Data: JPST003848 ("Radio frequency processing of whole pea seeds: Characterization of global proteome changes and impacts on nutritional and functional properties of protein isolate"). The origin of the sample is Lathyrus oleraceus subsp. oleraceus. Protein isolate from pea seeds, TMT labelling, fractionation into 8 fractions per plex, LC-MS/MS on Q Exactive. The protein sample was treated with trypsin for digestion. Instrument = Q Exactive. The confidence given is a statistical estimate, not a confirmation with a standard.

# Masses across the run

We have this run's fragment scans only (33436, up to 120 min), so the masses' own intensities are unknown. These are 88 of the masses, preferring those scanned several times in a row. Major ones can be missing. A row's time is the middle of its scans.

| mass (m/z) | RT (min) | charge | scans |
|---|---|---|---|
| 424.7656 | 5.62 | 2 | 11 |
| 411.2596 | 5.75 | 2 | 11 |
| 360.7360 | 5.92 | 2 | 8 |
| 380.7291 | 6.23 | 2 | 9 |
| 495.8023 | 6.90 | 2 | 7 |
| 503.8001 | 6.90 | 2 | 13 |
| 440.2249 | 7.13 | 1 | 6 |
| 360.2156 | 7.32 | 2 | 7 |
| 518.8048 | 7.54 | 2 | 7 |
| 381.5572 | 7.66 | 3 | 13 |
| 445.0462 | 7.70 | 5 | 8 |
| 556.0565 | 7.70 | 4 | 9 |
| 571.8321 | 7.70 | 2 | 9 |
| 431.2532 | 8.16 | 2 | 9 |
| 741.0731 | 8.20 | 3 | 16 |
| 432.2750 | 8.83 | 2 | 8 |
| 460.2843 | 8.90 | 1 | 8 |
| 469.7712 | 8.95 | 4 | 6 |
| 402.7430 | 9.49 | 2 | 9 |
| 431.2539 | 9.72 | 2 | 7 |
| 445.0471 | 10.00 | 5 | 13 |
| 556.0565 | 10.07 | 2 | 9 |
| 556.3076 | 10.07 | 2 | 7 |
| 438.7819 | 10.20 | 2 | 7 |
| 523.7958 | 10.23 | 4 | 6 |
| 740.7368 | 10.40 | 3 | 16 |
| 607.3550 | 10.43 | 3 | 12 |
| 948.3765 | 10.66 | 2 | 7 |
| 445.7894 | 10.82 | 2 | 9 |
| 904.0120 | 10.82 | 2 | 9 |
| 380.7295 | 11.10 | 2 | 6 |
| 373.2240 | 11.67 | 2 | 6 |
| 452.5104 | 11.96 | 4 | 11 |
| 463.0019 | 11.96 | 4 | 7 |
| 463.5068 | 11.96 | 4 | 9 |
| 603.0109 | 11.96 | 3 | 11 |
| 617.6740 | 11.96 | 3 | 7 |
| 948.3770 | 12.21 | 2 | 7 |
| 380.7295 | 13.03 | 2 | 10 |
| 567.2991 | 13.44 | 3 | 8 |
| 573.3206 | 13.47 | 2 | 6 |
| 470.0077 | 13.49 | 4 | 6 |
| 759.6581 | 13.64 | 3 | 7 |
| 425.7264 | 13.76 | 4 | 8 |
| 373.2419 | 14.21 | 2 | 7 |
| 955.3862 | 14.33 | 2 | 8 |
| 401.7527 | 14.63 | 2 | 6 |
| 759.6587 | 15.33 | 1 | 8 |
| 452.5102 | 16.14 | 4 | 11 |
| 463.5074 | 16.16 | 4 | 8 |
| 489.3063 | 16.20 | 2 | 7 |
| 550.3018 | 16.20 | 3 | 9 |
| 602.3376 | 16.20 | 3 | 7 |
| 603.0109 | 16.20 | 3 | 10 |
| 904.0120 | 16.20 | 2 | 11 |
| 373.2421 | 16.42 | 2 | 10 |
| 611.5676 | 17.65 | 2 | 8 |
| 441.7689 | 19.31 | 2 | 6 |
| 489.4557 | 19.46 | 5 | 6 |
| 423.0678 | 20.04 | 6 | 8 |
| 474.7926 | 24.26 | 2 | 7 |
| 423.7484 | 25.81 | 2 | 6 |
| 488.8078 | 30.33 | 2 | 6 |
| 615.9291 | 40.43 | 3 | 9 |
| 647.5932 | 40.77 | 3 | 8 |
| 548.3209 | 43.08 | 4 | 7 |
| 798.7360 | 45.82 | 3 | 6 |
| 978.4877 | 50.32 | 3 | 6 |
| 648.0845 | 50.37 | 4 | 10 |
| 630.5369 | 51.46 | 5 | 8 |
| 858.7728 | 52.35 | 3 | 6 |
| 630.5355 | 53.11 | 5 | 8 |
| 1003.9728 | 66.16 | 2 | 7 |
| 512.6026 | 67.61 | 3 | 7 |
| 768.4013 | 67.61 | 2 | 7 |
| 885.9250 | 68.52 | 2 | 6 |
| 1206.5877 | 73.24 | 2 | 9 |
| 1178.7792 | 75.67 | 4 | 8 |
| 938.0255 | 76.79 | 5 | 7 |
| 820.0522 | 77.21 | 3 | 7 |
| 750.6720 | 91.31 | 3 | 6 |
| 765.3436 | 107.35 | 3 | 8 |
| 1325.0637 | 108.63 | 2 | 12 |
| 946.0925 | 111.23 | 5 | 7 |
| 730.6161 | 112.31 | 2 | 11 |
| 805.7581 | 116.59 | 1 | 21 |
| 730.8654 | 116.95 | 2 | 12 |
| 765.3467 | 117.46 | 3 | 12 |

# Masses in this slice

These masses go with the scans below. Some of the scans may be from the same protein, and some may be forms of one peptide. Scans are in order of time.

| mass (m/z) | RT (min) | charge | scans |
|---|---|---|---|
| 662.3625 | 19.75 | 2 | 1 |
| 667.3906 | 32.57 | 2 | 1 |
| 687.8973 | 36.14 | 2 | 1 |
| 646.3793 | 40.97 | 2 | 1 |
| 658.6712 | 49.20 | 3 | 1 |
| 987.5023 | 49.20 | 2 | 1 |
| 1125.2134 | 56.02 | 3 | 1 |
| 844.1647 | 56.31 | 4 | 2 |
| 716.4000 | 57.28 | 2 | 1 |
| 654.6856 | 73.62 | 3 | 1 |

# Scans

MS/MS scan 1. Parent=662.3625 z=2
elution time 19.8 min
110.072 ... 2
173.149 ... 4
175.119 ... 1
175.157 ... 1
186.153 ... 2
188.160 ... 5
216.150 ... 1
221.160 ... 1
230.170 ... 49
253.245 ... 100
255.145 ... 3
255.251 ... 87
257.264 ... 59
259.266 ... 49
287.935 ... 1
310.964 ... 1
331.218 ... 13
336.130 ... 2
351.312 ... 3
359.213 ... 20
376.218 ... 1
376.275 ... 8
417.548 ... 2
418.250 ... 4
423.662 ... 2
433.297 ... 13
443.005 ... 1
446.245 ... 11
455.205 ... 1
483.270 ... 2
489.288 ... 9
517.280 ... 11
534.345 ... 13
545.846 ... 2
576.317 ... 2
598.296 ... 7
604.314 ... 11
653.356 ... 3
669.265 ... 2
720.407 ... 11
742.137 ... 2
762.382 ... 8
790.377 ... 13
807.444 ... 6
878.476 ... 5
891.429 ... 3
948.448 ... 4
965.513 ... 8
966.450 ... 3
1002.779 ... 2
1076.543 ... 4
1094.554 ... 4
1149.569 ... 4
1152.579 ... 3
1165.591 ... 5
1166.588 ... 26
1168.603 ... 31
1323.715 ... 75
Ion assignments: 376.275 (y1+ +K(tmt)), 433.297 (y2+ +G), 534.345 (y3+ +T), 720.407 (y5+ +GE), 807.444 (y6+ +S), 878.476 (y7+ +A), 965.513 (y8+ +S), 359.213 (b1+ +(tmt)-E), 446.245 (b2+ +S), 517.280 (b3+ +A), 604.314 (b4+ +S), 790.377 (b6+ +GE), 891.429 (b7+ +T), 948.448 (b8+ +G), 331.218 (a1+), 418.250 (a2+), 489.288 (a3+), 576.317 (a4+), 762.382 (a6+), 653.356 (prec-H2O++), 1323.715 (prec+), 230.170 (tag ion)
Interpretation: (tmt)-ESASGETGK(tmt)
P(correct): 0.99
Source protein: Ran-binding protein 1 c (KIW84_065127, A0A9D4WEG6)

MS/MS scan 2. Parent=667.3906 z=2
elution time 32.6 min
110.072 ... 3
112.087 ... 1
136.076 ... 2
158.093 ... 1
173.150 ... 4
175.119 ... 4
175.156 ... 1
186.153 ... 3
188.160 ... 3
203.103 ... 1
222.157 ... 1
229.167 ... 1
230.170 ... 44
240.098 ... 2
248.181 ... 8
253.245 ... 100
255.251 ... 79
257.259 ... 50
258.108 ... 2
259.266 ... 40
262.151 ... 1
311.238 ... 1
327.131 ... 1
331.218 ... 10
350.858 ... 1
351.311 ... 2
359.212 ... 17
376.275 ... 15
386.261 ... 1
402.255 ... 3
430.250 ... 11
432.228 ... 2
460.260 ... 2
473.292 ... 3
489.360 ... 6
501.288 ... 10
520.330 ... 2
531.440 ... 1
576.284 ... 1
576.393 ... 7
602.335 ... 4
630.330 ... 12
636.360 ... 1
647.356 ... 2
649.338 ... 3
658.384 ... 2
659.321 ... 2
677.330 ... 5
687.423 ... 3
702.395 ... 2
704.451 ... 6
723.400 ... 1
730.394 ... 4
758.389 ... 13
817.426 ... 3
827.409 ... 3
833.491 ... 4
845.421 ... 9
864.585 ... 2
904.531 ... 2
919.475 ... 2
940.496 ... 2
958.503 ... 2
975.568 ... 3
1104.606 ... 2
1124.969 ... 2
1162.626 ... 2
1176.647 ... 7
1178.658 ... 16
Ion assignments: 376.275 (y1+ +K(tmt)), 489.360 (y2+ +L), 576.393 (y3+ +S), 704.451 (y4+ +Q), 833.491 (y5+ +E), 904.531 (y6+ +A), 975.568 (y7+ +A), 359.212 (b1+ +(tmt)-E), 430.250 (b2+ +A), 501.288 (b3+ +A), 630.330 (b4+ +E), 758.389 (b5+ +Q), 845.421 (b6+ +S), 958.503 (b7+ +L), 687.423 (y4-NH3+), 827.409 (b6-H2O+), 940.496 (b7-H2O+), 331.218 (a1+), 402.255 (a2+), 473.292 (a3+), 602.335 (a4+), 730.394 (a5+), 817.426 (a6+), 658.384 (prec-H2O++), 230.170 (tag ion)
Interpretation: (tmt)-EAAEQSLK(tmt)
P(correct): 0.99
Source protein: Growth-regulating factor 12 (KIW84_023781, A0A9D4YDV1)

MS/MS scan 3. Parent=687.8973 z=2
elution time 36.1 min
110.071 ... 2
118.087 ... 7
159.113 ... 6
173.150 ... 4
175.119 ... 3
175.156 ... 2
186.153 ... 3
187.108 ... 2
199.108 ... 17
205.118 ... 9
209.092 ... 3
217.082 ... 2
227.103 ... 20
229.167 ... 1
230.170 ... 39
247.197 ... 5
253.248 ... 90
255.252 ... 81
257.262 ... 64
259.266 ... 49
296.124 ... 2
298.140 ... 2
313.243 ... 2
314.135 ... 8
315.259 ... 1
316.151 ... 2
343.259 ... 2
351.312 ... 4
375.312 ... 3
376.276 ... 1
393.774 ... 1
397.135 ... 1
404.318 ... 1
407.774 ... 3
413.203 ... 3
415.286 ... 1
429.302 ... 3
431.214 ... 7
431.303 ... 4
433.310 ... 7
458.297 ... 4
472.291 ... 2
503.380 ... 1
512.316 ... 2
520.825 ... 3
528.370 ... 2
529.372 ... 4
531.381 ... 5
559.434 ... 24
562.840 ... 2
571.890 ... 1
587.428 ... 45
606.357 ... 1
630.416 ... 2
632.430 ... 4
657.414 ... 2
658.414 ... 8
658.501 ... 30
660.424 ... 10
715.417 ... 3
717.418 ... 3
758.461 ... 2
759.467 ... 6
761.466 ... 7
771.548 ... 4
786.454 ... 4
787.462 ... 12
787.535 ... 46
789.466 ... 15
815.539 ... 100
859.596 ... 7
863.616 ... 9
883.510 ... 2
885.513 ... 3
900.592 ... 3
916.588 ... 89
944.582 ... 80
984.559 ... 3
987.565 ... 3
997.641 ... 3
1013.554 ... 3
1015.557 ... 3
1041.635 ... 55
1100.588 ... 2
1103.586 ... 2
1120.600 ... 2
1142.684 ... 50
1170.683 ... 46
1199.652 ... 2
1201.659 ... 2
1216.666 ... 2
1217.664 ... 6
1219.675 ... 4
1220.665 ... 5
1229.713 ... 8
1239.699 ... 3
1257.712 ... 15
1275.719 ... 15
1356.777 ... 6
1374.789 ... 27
Ion assignments: 118.087 (y1+ +V), 205.118 (y2+ +S), 431.214 (y4+ +PE), 587.428 (b1+ +(tmt)-K(tmt)), 815.539 (b3+ +VE), 944.582 (b4+ +E), 1041.635 (b5+ +P), 1170.683 (b6+ +E), 1257.712 (b7+ +S), 187.108 (y2-H2O+), 316.151 (y3-H2O+), 413.203 (y4-H2O+), 512.316 (b5-H2O++), 1239.699 (b7-H2O+), 559.434 (a1+), 658.501 (a2+), 916.588 (a4+), 1142.684 (a6+), 1229.713 (a7+), 1374.789 (prec+), 296.124 (int. PES-H2O), 314.135 (int. PES), 230.170 (tag ion)
Interpretation: (tmt)-K(tmt)VEEPESV
P(correct): 0.95
Source protein: Ran-binding protein 1 c (KIW84_065127, A0A9D4WEG6)

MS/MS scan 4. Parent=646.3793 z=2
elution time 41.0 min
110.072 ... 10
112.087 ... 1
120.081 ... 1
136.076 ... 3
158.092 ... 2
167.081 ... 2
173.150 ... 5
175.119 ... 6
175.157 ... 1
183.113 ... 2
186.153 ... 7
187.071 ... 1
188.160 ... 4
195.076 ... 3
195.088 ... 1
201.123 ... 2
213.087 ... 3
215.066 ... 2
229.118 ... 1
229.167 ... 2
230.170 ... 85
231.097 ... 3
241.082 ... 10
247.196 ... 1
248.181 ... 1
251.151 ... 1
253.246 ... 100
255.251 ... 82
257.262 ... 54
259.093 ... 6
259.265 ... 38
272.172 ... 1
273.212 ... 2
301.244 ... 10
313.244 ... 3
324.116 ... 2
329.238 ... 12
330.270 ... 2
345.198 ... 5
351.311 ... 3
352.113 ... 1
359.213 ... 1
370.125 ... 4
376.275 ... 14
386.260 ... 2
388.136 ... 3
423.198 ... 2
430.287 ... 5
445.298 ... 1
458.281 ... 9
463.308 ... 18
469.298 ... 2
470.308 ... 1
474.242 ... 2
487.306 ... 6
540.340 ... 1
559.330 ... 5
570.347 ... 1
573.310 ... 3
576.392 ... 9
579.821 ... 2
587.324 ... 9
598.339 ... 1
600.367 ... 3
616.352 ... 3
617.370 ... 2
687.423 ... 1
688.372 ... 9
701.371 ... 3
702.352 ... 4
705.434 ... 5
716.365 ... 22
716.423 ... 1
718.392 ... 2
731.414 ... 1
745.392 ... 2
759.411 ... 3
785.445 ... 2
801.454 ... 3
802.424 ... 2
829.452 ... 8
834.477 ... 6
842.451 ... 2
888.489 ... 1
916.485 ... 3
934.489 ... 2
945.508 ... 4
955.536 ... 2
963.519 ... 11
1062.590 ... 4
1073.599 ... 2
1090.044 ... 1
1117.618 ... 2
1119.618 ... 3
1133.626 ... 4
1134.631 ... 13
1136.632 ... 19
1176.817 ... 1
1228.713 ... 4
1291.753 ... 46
Ion assignments: 376.275 (y1+ +K(tmt)), 463.308 (y2+ +S), 576.392 (y3+ +L), 705.434 (y4+ +E), 834.477 (y5+ +E), 963.519 (y6+ +E), 329.238 (b1+ +(tmt)-V), 458.281 (b2+ +E), 587.324 (b3+ +E), 716.365 (b4+ +E), 829.452 (b5+ +L), 916.485 (b6+ +S), 445.298 (y2-H2O+), 687.423 (y4-H2O+), 945.508 (y6-H2O+), 301.244 (a1+), 430.287 (a2+), 559.330 (a3+), 688.372 (a4+), 801.454 (a5+), 888.489 (a6+), 1291.753 (prec+), 230.170 (tag ion)
Interpretation: (tmt)-VEEELSK(tmt)
P(correct): 0.99
Source protein: Growth-regulating factor 12 (KIW84_023781, A0A9D4YDV1)

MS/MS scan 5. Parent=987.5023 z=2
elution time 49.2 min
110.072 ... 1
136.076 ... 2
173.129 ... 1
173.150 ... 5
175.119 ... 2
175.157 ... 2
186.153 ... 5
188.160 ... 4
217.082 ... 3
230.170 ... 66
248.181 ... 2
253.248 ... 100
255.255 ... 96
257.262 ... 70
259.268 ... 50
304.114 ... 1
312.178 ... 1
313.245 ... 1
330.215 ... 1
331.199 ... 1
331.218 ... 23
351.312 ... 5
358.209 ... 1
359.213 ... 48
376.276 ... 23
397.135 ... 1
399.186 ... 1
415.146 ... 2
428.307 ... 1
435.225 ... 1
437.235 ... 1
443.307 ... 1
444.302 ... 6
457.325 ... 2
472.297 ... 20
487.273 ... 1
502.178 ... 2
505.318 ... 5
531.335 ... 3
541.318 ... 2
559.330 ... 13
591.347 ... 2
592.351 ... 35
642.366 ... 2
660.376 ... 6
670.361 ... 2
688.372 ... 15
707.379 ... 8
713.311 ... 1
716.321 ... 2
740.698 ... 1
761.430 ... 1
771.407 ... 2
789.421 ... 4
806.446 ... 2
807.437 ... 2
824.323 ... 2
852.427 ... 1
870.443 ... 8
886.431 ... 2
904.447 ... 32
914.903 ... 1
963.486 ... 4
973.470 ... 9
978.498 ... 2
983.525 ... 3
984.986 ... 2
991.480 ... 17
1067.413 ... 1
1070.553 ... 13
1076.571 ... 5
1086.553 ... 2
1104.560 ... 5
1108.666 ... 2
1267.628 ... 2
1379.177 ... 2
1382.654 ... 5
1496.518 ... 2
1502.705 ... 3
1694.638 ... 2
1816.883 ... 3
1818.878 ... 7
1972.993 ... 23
Ion assignments: 376.276 (y1+ +K(tmt)), 505.318 (y2+ +E), 592.351 (y3+ +S), 707.379 (y4+ +D), 870.443 (y5+ +Y), 983.525 (y6+ +I), 1070.553 (y7+ +S), 1502.705 (y11+), 359.213 (b1+ +(tmt)-E), 472.297 (b2+ +L), 559.330 (b3+ +S), 688.372 (b4+ +E), 789.421 (b5+ +T), 904.447 (b6+ +D), 991.480 (b7+ +S), 1104.560 (b8+ +I), 1267.628 (b9+ +Y), 1382.654 (b10+ +D), 852.427 (y5-H2O+), 541.318 (b3-H2O+), 670.361 (b4-H2O+), 771.407 (b5-H2O+), 886.431 (b6-H2O+), 973.470 (b7-H2O+), 1086.553 (b8-H2O+), 331.218 (a1+), 444.302 (a2+), 531.335 (a3+), 660.376 (a4+), 761.430 (a5+), 963.486 (a7+), 1076.571 (a8+), 978.498 (prec-H2O++), 304.114 (int. TDS), 136.076 (imm Y), 230.170 (tag ion)
Interpretation: (tmt)-ELSETDSIYDSEK(tmt)
P(correct): 0.99
Source protein: RuBisCO large subunit-binding protein subunit alpha, chloroplastic (P08926)

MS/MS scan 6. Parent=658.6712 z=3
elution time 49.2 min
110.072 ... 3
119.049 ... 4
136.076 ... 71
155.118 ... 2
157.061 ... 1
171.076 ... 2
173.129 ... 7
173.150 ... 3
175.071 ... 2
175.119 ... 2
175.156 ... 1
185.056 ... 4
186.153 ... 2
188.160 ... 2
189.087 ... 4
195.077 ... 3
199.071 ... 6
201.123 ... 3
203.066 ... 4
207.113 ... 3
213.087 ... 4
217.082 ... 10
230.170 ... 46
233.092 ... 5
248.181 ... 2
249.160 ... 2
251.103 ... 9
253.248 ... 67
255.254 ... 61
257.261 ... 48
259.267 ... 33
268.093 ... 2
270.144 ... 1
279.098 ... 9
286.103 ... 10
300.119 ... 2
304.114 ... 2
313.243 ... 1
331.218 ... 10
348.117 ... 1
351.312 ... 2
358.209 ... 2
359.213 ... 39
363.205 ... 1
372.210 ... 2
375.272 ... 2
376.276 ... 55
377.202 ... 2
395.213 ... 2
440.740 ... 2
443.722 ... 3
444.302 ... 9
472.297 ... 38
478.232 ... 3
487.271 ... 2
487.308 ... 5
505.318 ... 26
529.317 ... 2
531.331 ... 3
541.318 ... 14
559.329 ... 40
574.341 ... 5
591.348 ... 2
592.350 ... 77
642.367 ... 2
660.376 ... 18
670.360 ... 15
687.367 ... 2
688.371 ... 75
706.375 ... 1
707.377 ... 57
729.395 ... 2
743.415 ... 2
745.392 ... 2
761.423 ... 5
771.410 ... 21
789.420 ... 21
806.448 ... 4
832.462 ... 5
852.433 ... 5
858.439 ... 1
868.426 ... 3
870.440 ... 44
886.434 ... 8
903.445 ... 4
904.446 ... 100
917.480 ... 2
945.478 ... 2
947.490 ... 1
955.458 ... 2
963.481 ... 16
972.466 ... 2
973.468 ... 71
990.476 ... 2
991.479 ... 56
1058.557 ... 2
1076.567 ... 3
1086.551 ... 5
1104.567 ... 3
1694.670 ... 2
The same neutral mass as scan 5, at another charge and at about the same time. Recurring here: that scan's b6+, b7+, b8+, y1+, y2+, y3+, y4+ and y5+.
Ion assignments: 376.276 (y1+ +K(tmt)), 505.318 (y2+ +E), 592.350 (y3+ +S), 707.377 (y4+ +D), 870.440 (y5+ +Y), 359.213 (b1+ +(tmt)-E), 472.297 (b2+ +L), 559.329 (b3+ +S), 688.371 (b4+ +E), 789.420 (b5+ +T), 904.446 (b6+ +D), 991.479 (b7+ +S), 1104.567 (b8+ +I), 487.308 (y2-H2O+), 574.341 (y3-H2O+), 852.433 (y5-H2O+), 541.318 (b3-H2O+), 670.360 (b4-H2O+), 771.410 (b5-H2O+), 886.434 (b6-H2O+), 973.468 (b7-H2O+), 1086.551 (b8-H2O+), 331.218 (a1+), 444.302 (a2+), 531.331 (a3+), 660.376 (a4+), 761.423 (a5+), 963.481 (a7+), 1076.567 (a8+), 173.129 (int. LS-CO), 175.071 (int. DS-CO), 185.056 (int. DS-H2O), 189.087 (int. SE-CO), 199.071 (int. SE-H2O), 201.123 (int. LS), 203.066 (int. DS), 217.082 (int. SE), 251.103 (int. YD-CO), 279.098 (int. YD), 286.103 (int. TDS-H2O), 304.114 (int. TDS), 136.076 (imm Y), 230.170 (tag ion)
Interpretation: (tmt)-ELSETDSIYDSEK(tmt)
P(correct): 0.99
Source protein: RuBisCO large subunit-binding protein subunit alpha, chloroplastic (P08926)

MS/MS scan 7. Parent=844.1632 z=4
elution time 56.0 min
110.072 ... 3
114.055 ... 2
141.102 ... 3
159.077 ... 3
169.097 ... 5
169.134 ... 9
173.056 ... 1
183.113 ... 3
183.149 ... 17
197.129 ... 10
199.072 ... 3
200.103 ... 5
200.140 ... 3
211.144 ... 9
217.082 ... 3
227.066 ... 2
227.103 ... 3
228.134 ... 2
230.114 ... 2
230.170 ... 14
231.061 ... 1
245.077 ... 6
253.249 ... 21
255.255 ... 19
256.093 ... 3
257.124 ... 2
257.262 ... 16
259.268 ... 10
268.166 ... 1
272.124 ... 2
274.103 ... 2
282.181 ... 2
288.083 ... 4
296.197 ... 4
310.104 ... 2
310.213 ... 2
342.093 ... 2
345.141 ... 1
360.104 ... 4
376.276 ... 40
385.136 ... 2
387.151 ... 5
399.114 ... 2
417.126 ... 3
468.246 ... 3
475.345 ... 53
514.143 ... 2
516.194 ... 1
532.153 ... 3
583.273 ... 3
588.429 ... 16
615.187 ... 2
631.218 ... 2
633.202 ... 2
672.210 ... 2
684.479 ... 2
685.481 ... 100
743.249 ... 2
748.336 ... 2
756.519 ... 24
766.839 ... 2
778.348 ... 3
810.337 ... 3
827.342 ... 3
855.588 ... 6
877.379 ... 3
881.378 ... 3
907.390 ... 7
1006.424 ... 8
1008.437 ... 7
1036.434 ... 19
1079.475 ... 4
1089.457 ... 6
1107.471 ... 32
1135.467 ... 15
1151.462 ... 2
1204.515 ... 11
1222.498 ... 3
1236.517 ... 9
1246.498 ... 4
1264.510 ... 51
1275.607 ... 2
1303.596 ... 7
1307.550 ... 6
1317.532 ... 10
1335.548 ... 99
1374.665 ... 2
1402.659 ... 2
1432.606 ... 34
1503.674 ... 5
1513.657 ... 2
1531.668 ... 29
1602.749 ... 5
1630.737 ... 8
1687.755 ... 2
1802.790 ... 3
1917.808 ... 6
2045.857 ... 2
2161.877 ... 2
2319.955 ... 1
Ion assignments: 376.276 (y1+ +K(tmt)), 475.345 (y2+ +V), 588.429 (y3+ +I), 685.481 (y4+ +P), 756.519 (y5+ +A), 855.588 (y6+ +V), 114.055 (b1+ +(ac)-A), 748.336 (b6+), 877.379 (b7+ +E), 1006.424 (b8+ +E), 1135.467 (b9+ +E), 1264.510 (b10+ +E), 1335.548 (b11+ +A), 1432.606 (b12+ +P), 1531.668 (b13+ +V), 1630.737 (b14+ +V), 1687.755 (b15+ +G), 1802.790 (b16+ +D), 1917.808 (b17+ +D), 2161.877 (b19+ +ED), 2319.955 (b21+ +TG), 1246.498 (b10-H2O+), 1317.532 (b11-H2O+), 1513.657 (b13-H2O+), 1107.471 (a9+), 1236.517 (a10+), 1307.550 (a11+), 1503.674 (a13+), 1602.749 (a14+), 141.102 (int. AP-CO), 159.077 (int. TG), 169.097 (int. AP), 169.134 (int. PV-CO), 173.056 (int. GD), 183.149 (int. PI-CO), 197.129 (int. PV), 199.072 (int. DT-H2O), 200.103 (int. AQ), 200.140 (int. QV-CO), 211.144 (int. PI), 217.082 (int. DT), 227.066 (int. DE-H2O), 227.103 (int. PE), 228.134 (int. QV), 230.114 (int. TGA), 231.061 (int. DD), 245.077 (int. DE), 256.093 (int. DTG-H2O), 257.124 (int. GAQ), 268.166 (int. APV), 272.124 (int. VGD), 274.103 (int. DTG), 282.181 (int. API), 288.083 (int. GDD), 296.197 (int. PVV), 310.213 (int. PIV), 342.093 (int. DDE-H2O), 345.141 (int. DTGA), 360.104 (int. DDE), 387.151 (int. VGDD), 417.126 (int. GDDE), 468.246 (int. PVVGD), 583.273 (int. PVVGDD), 778.348 (int. PEHREE), 110.072 (imm H), 230.170 (tag ion)
Interpretation: (ac)-ADPEHREEEEAPVVGDDEDTGAQVAPIVK(tmt)
P(correct): 0.99
Source protein: Ran-binding protein 1 c (KIW84_065127, A0A9D4WEG6)

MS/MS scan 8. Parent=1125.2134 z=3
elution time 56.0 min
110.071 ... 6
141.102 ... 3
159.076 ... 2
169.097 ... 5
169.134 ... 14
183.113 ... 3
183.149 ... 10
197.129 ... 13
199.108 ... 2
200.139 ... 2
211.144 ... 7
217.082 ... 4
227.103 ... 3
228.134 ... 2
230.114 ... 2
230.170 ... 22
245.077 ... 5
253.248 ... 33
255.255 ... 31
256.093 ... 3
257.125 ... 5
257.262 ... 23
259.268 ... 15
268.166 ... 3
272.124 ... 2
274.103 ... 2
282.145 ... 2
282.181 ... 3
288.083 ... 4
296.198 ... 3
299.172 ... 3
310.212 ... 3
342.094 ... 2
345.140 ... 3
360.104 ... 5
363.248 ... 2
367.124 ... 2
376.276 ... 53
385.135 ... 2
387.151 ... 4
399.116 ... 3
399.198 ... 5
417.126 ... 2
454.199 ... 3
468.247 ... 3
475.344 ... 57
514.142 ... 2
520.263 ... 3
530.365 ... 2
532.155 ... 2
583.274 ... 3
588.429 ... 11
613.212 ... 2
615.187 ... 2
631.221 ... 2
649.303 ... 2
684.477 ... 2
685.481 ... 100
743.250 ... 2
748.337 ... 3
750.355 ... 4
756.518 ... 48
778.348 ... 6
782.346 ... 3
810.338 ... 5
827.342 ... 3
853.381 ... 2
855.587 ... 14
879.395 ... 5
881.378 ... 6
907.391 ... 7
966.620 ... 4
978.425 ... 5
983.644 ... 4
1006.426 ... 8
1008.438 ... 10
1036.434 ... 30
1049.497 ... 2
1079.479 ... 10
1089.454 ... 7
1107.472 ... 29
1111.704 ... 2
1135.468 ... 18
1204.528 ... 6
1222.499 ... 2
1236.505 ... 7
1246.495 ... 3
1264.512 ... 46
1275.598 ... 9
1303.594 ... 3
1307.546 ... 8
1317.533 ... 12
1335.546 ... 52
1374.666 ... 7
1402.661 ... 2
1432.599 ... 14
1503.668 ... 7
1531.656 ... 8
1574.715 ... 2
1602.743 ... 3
The same neutral mass as scan 7, in a different charge state and at about the same time. Recurring here: that scan's b12+, b13+, y1+, y2+, y3+, y4+, y5+ and y6+.
Ion assignments: 376.276 (y1+ +K(tmt)), 475.344 (y2+ +V), 588.429 (y3+ +I), 685.481 (y4+ +P), 756.518 (y5+ +A), 855.587 (y6+ +V), 983.644 (y7+ +Q), 1111.704 (y9+ +GA), 748.337 (b6+), 1006.426 (b8+ +EE), 1135.468 (b9+ +E), 1264.512 (b10+ +E), 1335.546 (b11+ +A), 1432.599 (b12+ +P), 1531.656 (b13+ +V), 966.620 (y7-NH3+), 1246.495 (b10-H2O+), 1317.533 (b11-H2O+), 978.425 (a8+), 1107.472 (a9+), 1236.505 (a10+), 1307.546 (a11+), 1503.668 (a13+), 141.102 (int. AP-CO), 159.076 (int. TG), 169.097 (int. AP), 169.134 (int. PV-CO), 183.149 (int. PI-CO), 197.129 (int. PV), 199.108 (int. PE-CO), 200.139 (int. QV-CO), 211.144 (int. PI), 217.082 (int. DT), 227.103 (int. PE), 228.134 (int. QV), 230.114 (int. TGA), 245.077 (int. DE), 256.093 (int. DTG-H2O), 257.125 (int. GAQ), 268.166 (int. APV), 272.124 (int. VGD), 274.103 (int. DTG), 282.181 (int. API), 288.083 (int. GDD), 296.198 (int. PVV), 299.172 (int. AQV), 310.212 (int. PIV), 342.094 (int. DDE-H2O), 345.140 (int. DTGA), 360.104 (int. DDE), 387.151 (int. VGDD), 417.126 (int. GDDE), 468.247 (int. PVVGD), 520.263 (int. PEHR), 583.274 (int. PVVGDD), 649.303 (int. PEHRE), 778.348 (int. PEHREE), 110.071 (imm H), 230.170 (tag ion)
Interpretation: (ac)-ADPEHREEEEAPVVGDDEDTGAQVAPIVK(tmt)
P(correct): 0.99
Source protein: Ran-binding protein 1 c (KIW84_065127, A0A9D4WEG6)

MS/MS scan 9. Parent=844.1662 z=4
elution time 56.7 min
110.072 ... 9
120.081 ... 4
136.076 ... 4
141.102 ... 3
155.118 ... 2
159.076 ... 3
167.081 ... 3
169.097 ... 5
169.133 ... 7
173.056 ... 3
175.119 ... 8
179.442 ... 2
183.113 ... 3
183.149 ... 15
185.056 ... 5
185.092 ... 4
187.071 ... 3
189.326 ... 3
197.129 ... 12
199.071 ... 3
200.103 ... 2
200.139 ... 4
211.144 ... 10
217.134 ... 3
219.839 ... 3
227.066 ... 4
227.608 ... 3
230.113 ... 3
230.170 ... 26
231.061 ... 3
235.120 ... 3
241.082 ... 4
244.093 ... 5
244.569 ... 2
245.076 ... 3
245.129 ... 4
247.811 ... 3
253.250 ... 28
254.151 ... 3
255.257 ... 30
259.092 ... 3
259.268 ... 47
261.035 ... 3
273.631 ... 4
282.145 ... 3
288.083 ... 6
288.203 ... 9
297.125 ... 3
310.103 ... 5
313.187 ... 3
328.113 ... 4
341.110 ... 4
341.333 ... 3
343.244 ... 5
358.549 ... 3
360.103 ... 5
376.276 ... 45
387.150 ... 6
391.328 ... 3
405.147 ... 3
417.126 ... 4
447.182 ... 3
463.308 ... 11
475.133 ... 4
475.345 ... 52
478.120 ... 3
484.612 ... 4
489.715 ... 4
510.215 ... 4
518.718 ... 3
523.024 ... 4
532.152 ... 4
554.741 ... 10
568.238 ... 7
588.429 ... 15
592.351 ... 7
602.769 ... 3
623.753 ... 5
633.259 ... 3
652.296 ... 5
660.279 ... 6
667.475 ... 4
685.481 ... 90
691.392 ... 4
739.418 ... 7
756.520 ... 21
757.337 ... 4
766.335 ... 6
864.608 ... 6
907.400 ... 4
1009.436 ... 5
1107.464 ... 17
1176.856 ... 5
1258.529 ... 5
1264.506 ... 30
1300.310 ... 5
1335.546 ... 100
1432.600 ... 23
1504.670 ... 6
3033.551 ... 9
The same precursor as scan 7. Recurring here: scan 7's b10+, b11+, b12+, y1+, y2+, y3+, y4+ and y5+.
Ion assignments: 376.276 (y1+ +K(tmt)), 475.345 (y2+ +V), 588.429 (y3+ +I), 685.481 (y4+ +P), 343.244 (y4++), 756.520 (y5+ +A), 568.238 (b9++), 1264.506 (b10+ +E), 1335.546 (b11+ +A), 1432.600 (b12+ +P), 766.335 (b13++ +V), 667.475 (y4-H2O+), 623.753 (b10-H2O++), 757.337 (b13-H2O++), 141.102 (int. AP-CO), 159.076 (int. TG), 169.097 (int. AP), 169.133 (int. PV-CO), 173.056 (int. GD), 183.149 (int. PI-CO), 197.129 (int. PV), 200.103 (int. AQ), 211.144 (int. PI), 227.066 (int. DE-H2O), 230.113 (int. TGA), 231.061 (int. DD), 241.082 (int. EE-H2O), 245.076 (int. DE), 259.092 (int. EE), 288.083 (int. GDD), 360.103 (int. DDE), 387.150 (int. VGDD), 417.126 (int. GDDE), 475.133 (int. DDED), 110.072 (imm H), 230.170 (tag ion)
Interpretation: (ac)-ADPEHREEEEAPVVGDDEDTGAQVAPIVK(tmt)
P(correct): 0.90
Source protein: Ran-binding protein 1 c (KIW84_065127, A0A9D4WEG6)

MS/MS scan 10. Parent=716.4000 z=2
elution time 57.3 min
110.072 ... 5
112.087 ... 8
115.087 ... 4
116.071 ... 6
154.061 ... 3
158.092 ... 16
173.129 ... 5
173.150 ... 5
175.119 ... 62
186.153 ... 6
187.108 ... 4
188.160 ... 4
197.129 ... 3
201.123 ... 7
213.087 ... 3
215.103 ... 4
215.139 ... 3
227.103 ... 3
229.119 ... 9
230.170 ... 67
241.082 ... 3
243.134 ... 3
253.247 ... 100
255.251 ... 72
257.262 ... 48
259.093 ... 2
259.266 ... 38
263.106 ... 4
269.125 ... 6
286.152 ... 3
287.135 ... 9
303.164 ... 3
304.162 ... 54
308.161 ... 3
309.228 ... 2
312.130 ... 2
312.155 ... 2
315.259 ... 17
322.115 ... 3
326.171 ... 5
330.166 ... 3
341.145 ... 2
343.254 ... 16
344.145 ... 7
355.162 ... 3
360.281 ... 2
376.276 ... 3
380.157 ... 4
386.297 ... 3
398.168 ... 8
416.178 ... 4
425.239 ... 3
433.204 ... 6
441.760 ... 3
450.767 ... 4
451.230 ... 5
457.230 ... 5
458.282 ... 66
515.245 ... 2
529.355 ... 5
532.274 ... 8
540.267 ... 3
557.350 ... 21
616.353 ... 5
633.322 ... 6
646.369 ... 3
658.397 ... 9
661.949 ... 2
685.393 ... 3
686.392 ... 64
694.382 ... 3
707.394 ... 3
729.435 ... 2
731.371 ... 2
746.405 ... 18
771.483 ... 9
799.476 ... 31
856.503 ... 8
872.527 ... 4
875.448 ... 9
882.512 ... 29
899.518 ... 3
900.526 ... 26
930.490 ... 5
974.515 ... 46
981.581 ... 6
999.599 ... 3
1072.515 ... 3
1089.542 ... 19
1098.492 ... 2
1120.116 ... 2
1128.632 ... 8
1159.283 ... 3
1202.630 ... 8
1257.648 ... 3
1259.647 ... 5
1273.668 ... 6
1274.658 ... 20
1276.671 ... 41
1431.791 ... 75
Ion assignments: 175.119 (y1+ +R), 304.162 (y2+ +E), 433.204 (y3+ +E), 532.274 (y4+ +V), 633.322 (y5+ +T), 746.405 (y6+ +L), 875.448 (y7+ +E), 974.515 (y8+ +V), 1089.542 (y9+ +D), 343.254 (b1+ +(tmt)-L), 458.282 (b2+ +D), 557.350 (b3+ +V), 686.392 (b4+ +E), 799.476 (b5+ +L), 900.526 (b6+ +T), 999.599 (b7+ +V), 1128.632 (b8+ +E), 158.092 (y1-NH3+), 286.152 (y2-H2O+), 287.135 (y2-NH3+), 416.178 (y3-NH3+), 515.245 (y4-NH3+), 308.161 (y5-H2O++), 1072.515 (y9-NH3+), 882.512 (b6-H2O+), 981.581 (b7-H2O+), 315.259 (a1+), 529.355 (a3+), 658.397 (a4+), 771.483 (a5+), 872.527 (a6+), 707.394 (prec-H2O++), 1431.791 (prec+), 173.129 (int. TV-CO), 187.108 (int. DV-CO), 197.129 (int. LT-H2O), 201.123 (int. TV), 215.103 (int. DV), 215.139 (int. LT), 229.119 (int. VE), 241.082 (int. EE-H2O), 243.134 (int. EL), 259.093 (int. EE), 312.155 (int. TVE-H2O), 330.166 (int. TVE), 344.145 (int. DVE), 457.230 (int. DVEL), 112.087 (imm R-NH3), 230.170 (tag ion)
Interpretation: (tmt)-LDVELTVEER
P(correct): 0.99
Source protein: Growth-regulating factor 12 (KIW84_023781, A0A9D4YDV1)

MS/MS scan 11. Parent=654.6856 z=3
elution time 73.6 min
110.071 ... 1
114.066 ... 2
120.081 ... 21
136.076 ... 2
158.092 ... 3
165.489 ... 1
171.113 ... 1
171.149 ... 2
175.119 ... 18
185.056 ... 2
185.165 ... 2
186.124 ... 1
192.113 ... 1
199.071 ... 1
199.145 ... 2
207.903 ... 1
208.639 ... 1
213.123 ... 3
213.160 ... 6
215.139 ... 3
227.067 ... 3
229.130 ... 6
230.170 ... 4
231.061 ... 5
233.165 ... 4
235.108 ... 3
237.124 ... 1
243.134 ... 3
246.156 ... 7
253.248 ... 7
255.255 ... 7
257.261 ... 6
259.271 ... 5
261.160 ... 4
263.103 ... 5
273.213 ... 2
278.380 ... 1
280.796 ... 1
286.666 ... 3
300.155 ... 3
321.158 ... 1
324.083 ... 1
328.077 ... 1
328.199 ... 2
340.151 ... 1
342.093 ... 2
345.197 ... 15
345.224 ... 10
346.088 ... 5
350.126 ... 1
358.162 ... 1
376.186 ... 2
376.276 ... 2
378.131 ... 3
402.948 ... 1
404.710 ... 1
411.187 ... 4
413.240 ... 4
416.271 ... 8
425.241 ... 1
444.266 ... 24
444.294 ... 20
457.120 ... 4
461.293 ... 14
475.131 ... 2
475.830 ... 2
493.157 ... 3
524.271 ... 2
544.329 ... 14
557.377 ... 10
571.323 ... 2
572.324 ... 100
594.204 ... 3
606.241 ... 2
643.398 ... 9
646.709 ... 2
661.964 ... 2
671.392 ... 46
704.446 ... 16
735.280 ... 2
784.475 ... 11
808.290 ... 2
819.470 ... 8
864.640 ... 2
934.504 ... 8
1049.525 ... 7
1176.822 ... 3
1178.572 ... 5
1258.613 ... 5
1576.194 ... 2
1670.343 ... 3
Ion assignments: 175.119 (y1+ +R), 246.156 (y2+ +A), 345.224 (y3+ +V), 444.294 (y4+ +V), 557.377 (y5+ +I), 704.446 (y6+ +F), 819.470 (y7+ +D), 934.504 (y8+ +D), 1049.525 (y9+ +D), 1178.572 (y10+ +E), 345.197 (b1+ +(tmt)-D), 444.266 (b2+ +V), 572.324 (b3+ +Q), 671.392 (b4+ +V), 784.475 (b5+ +L), 158.092 (y1-NH3+), 229.130 (y2-NH3+), 328.199 (y3-NH3+), 416.271 (a2+), 544.329 (a3+), 643.398 (a4+), 171.113 (int. VA), 171.149 (int. VV-CO), 185.165 (int. VL-CO), 199.145 (int. VV), 213.160 (int. VL), 215.139 (int. LE-CO), 231.061 (int. DD), 233.165 (int. FI-CO), 235.108 (int. DF-CO), 243.134 (int. LE), 261.160 (int. FI), 263.103 (int. DF), 340.151 (int. LED-H2O), 346.088 (int. DDD), 358.162 (int. LED), 376.186 (int. DFI), 378.131 (int. DDF), 475.131 (int. EDDD), 493.157 (int. DDDF), 120.081 (imm F), 230.170 (tag ion)
Interpretation: (tmt)-DVQVLEDDDFIVVAR
P(correct): 0.99
Source protein: 4-hydroxy-tetrahydrodipicolinate synthase (KIW84_044989, A0A9D4XHV2)

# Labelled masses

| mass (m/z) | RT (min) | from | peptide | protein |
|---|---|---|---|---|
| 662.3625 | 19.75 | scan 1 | (tmt)-ESASGETGK(tmt) | Ran-binding protein 1 c (A0A9D4WEG6) |
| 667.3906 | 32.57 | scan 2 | (tmt)-EAAEQSLK(tmt) | Growth-regulating factor 12 (A0A9D4YDV1) |
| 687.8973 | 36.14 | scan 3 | (tmt)-K(tmt)VEEPESV | Ran-binding protein 1 c (A0A9D4WEG6) |
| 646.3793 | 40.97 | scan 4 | (tmt)-VEEELSK(tmt) | Growth-regulating factor 12 (A0A9D4YDV1) |
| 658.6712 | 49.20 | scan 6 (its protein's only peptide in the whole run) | (tmt)-ELSETDSIYDSEK(tmt) | RuBisCO large subunit-binding protein subunit alpha, chloroplastic (P08926) (rests on one peptide) |
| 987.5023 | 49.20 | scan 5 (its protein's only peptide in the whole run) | (tmt)-ELSETDSIYDSEK(tmt) | RuBisCO large subunit-binding protein subunit alpha, chloroplastic (P08926) (rests on one peptide) |
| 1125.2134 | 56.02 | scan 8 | (ac)-ADPEHREEEEAPVVGDDEDTGAQVAPIVK(tmt) | Ran-binding protein 1 c (A0A9D4WEG6) |
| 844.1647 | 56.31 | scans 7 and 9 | (ac)-ADPEHREEEEAPVVGDDEDTGAQVAPIVK(tmt) | Ran-binding protein 1 c (A0A9D4WEG6) |
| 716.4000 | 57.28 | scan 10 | (tmt)-LDVELTVEER | Growth-regulating factor 12 (A0A9D4YDV1) |
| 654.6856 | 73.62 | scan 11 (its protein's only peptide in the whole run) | (tmt)-DVQVLEDDDFIVVAR | 4-hydroxy-tetrahydrodipicolinate synthase (A0A9D4XHV2) (rests on one peptide) |

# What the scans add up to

- Scans 1, 3, 7, 8 and 9: 3 peptides of Ran-binding protein 1 c (KIW84_065127, A0A9D4WEG6). These scans cover residues 2-30, 200-208 and 214-221 of its 221 residues.
- Scans 2, 4 and 10: 3 peptides of Growth-regulating factor 12 (KIW84_023781, A0A9D4YDV1). These scans cover residues 36-45, 92-98 and 146-153 of its 259 residues.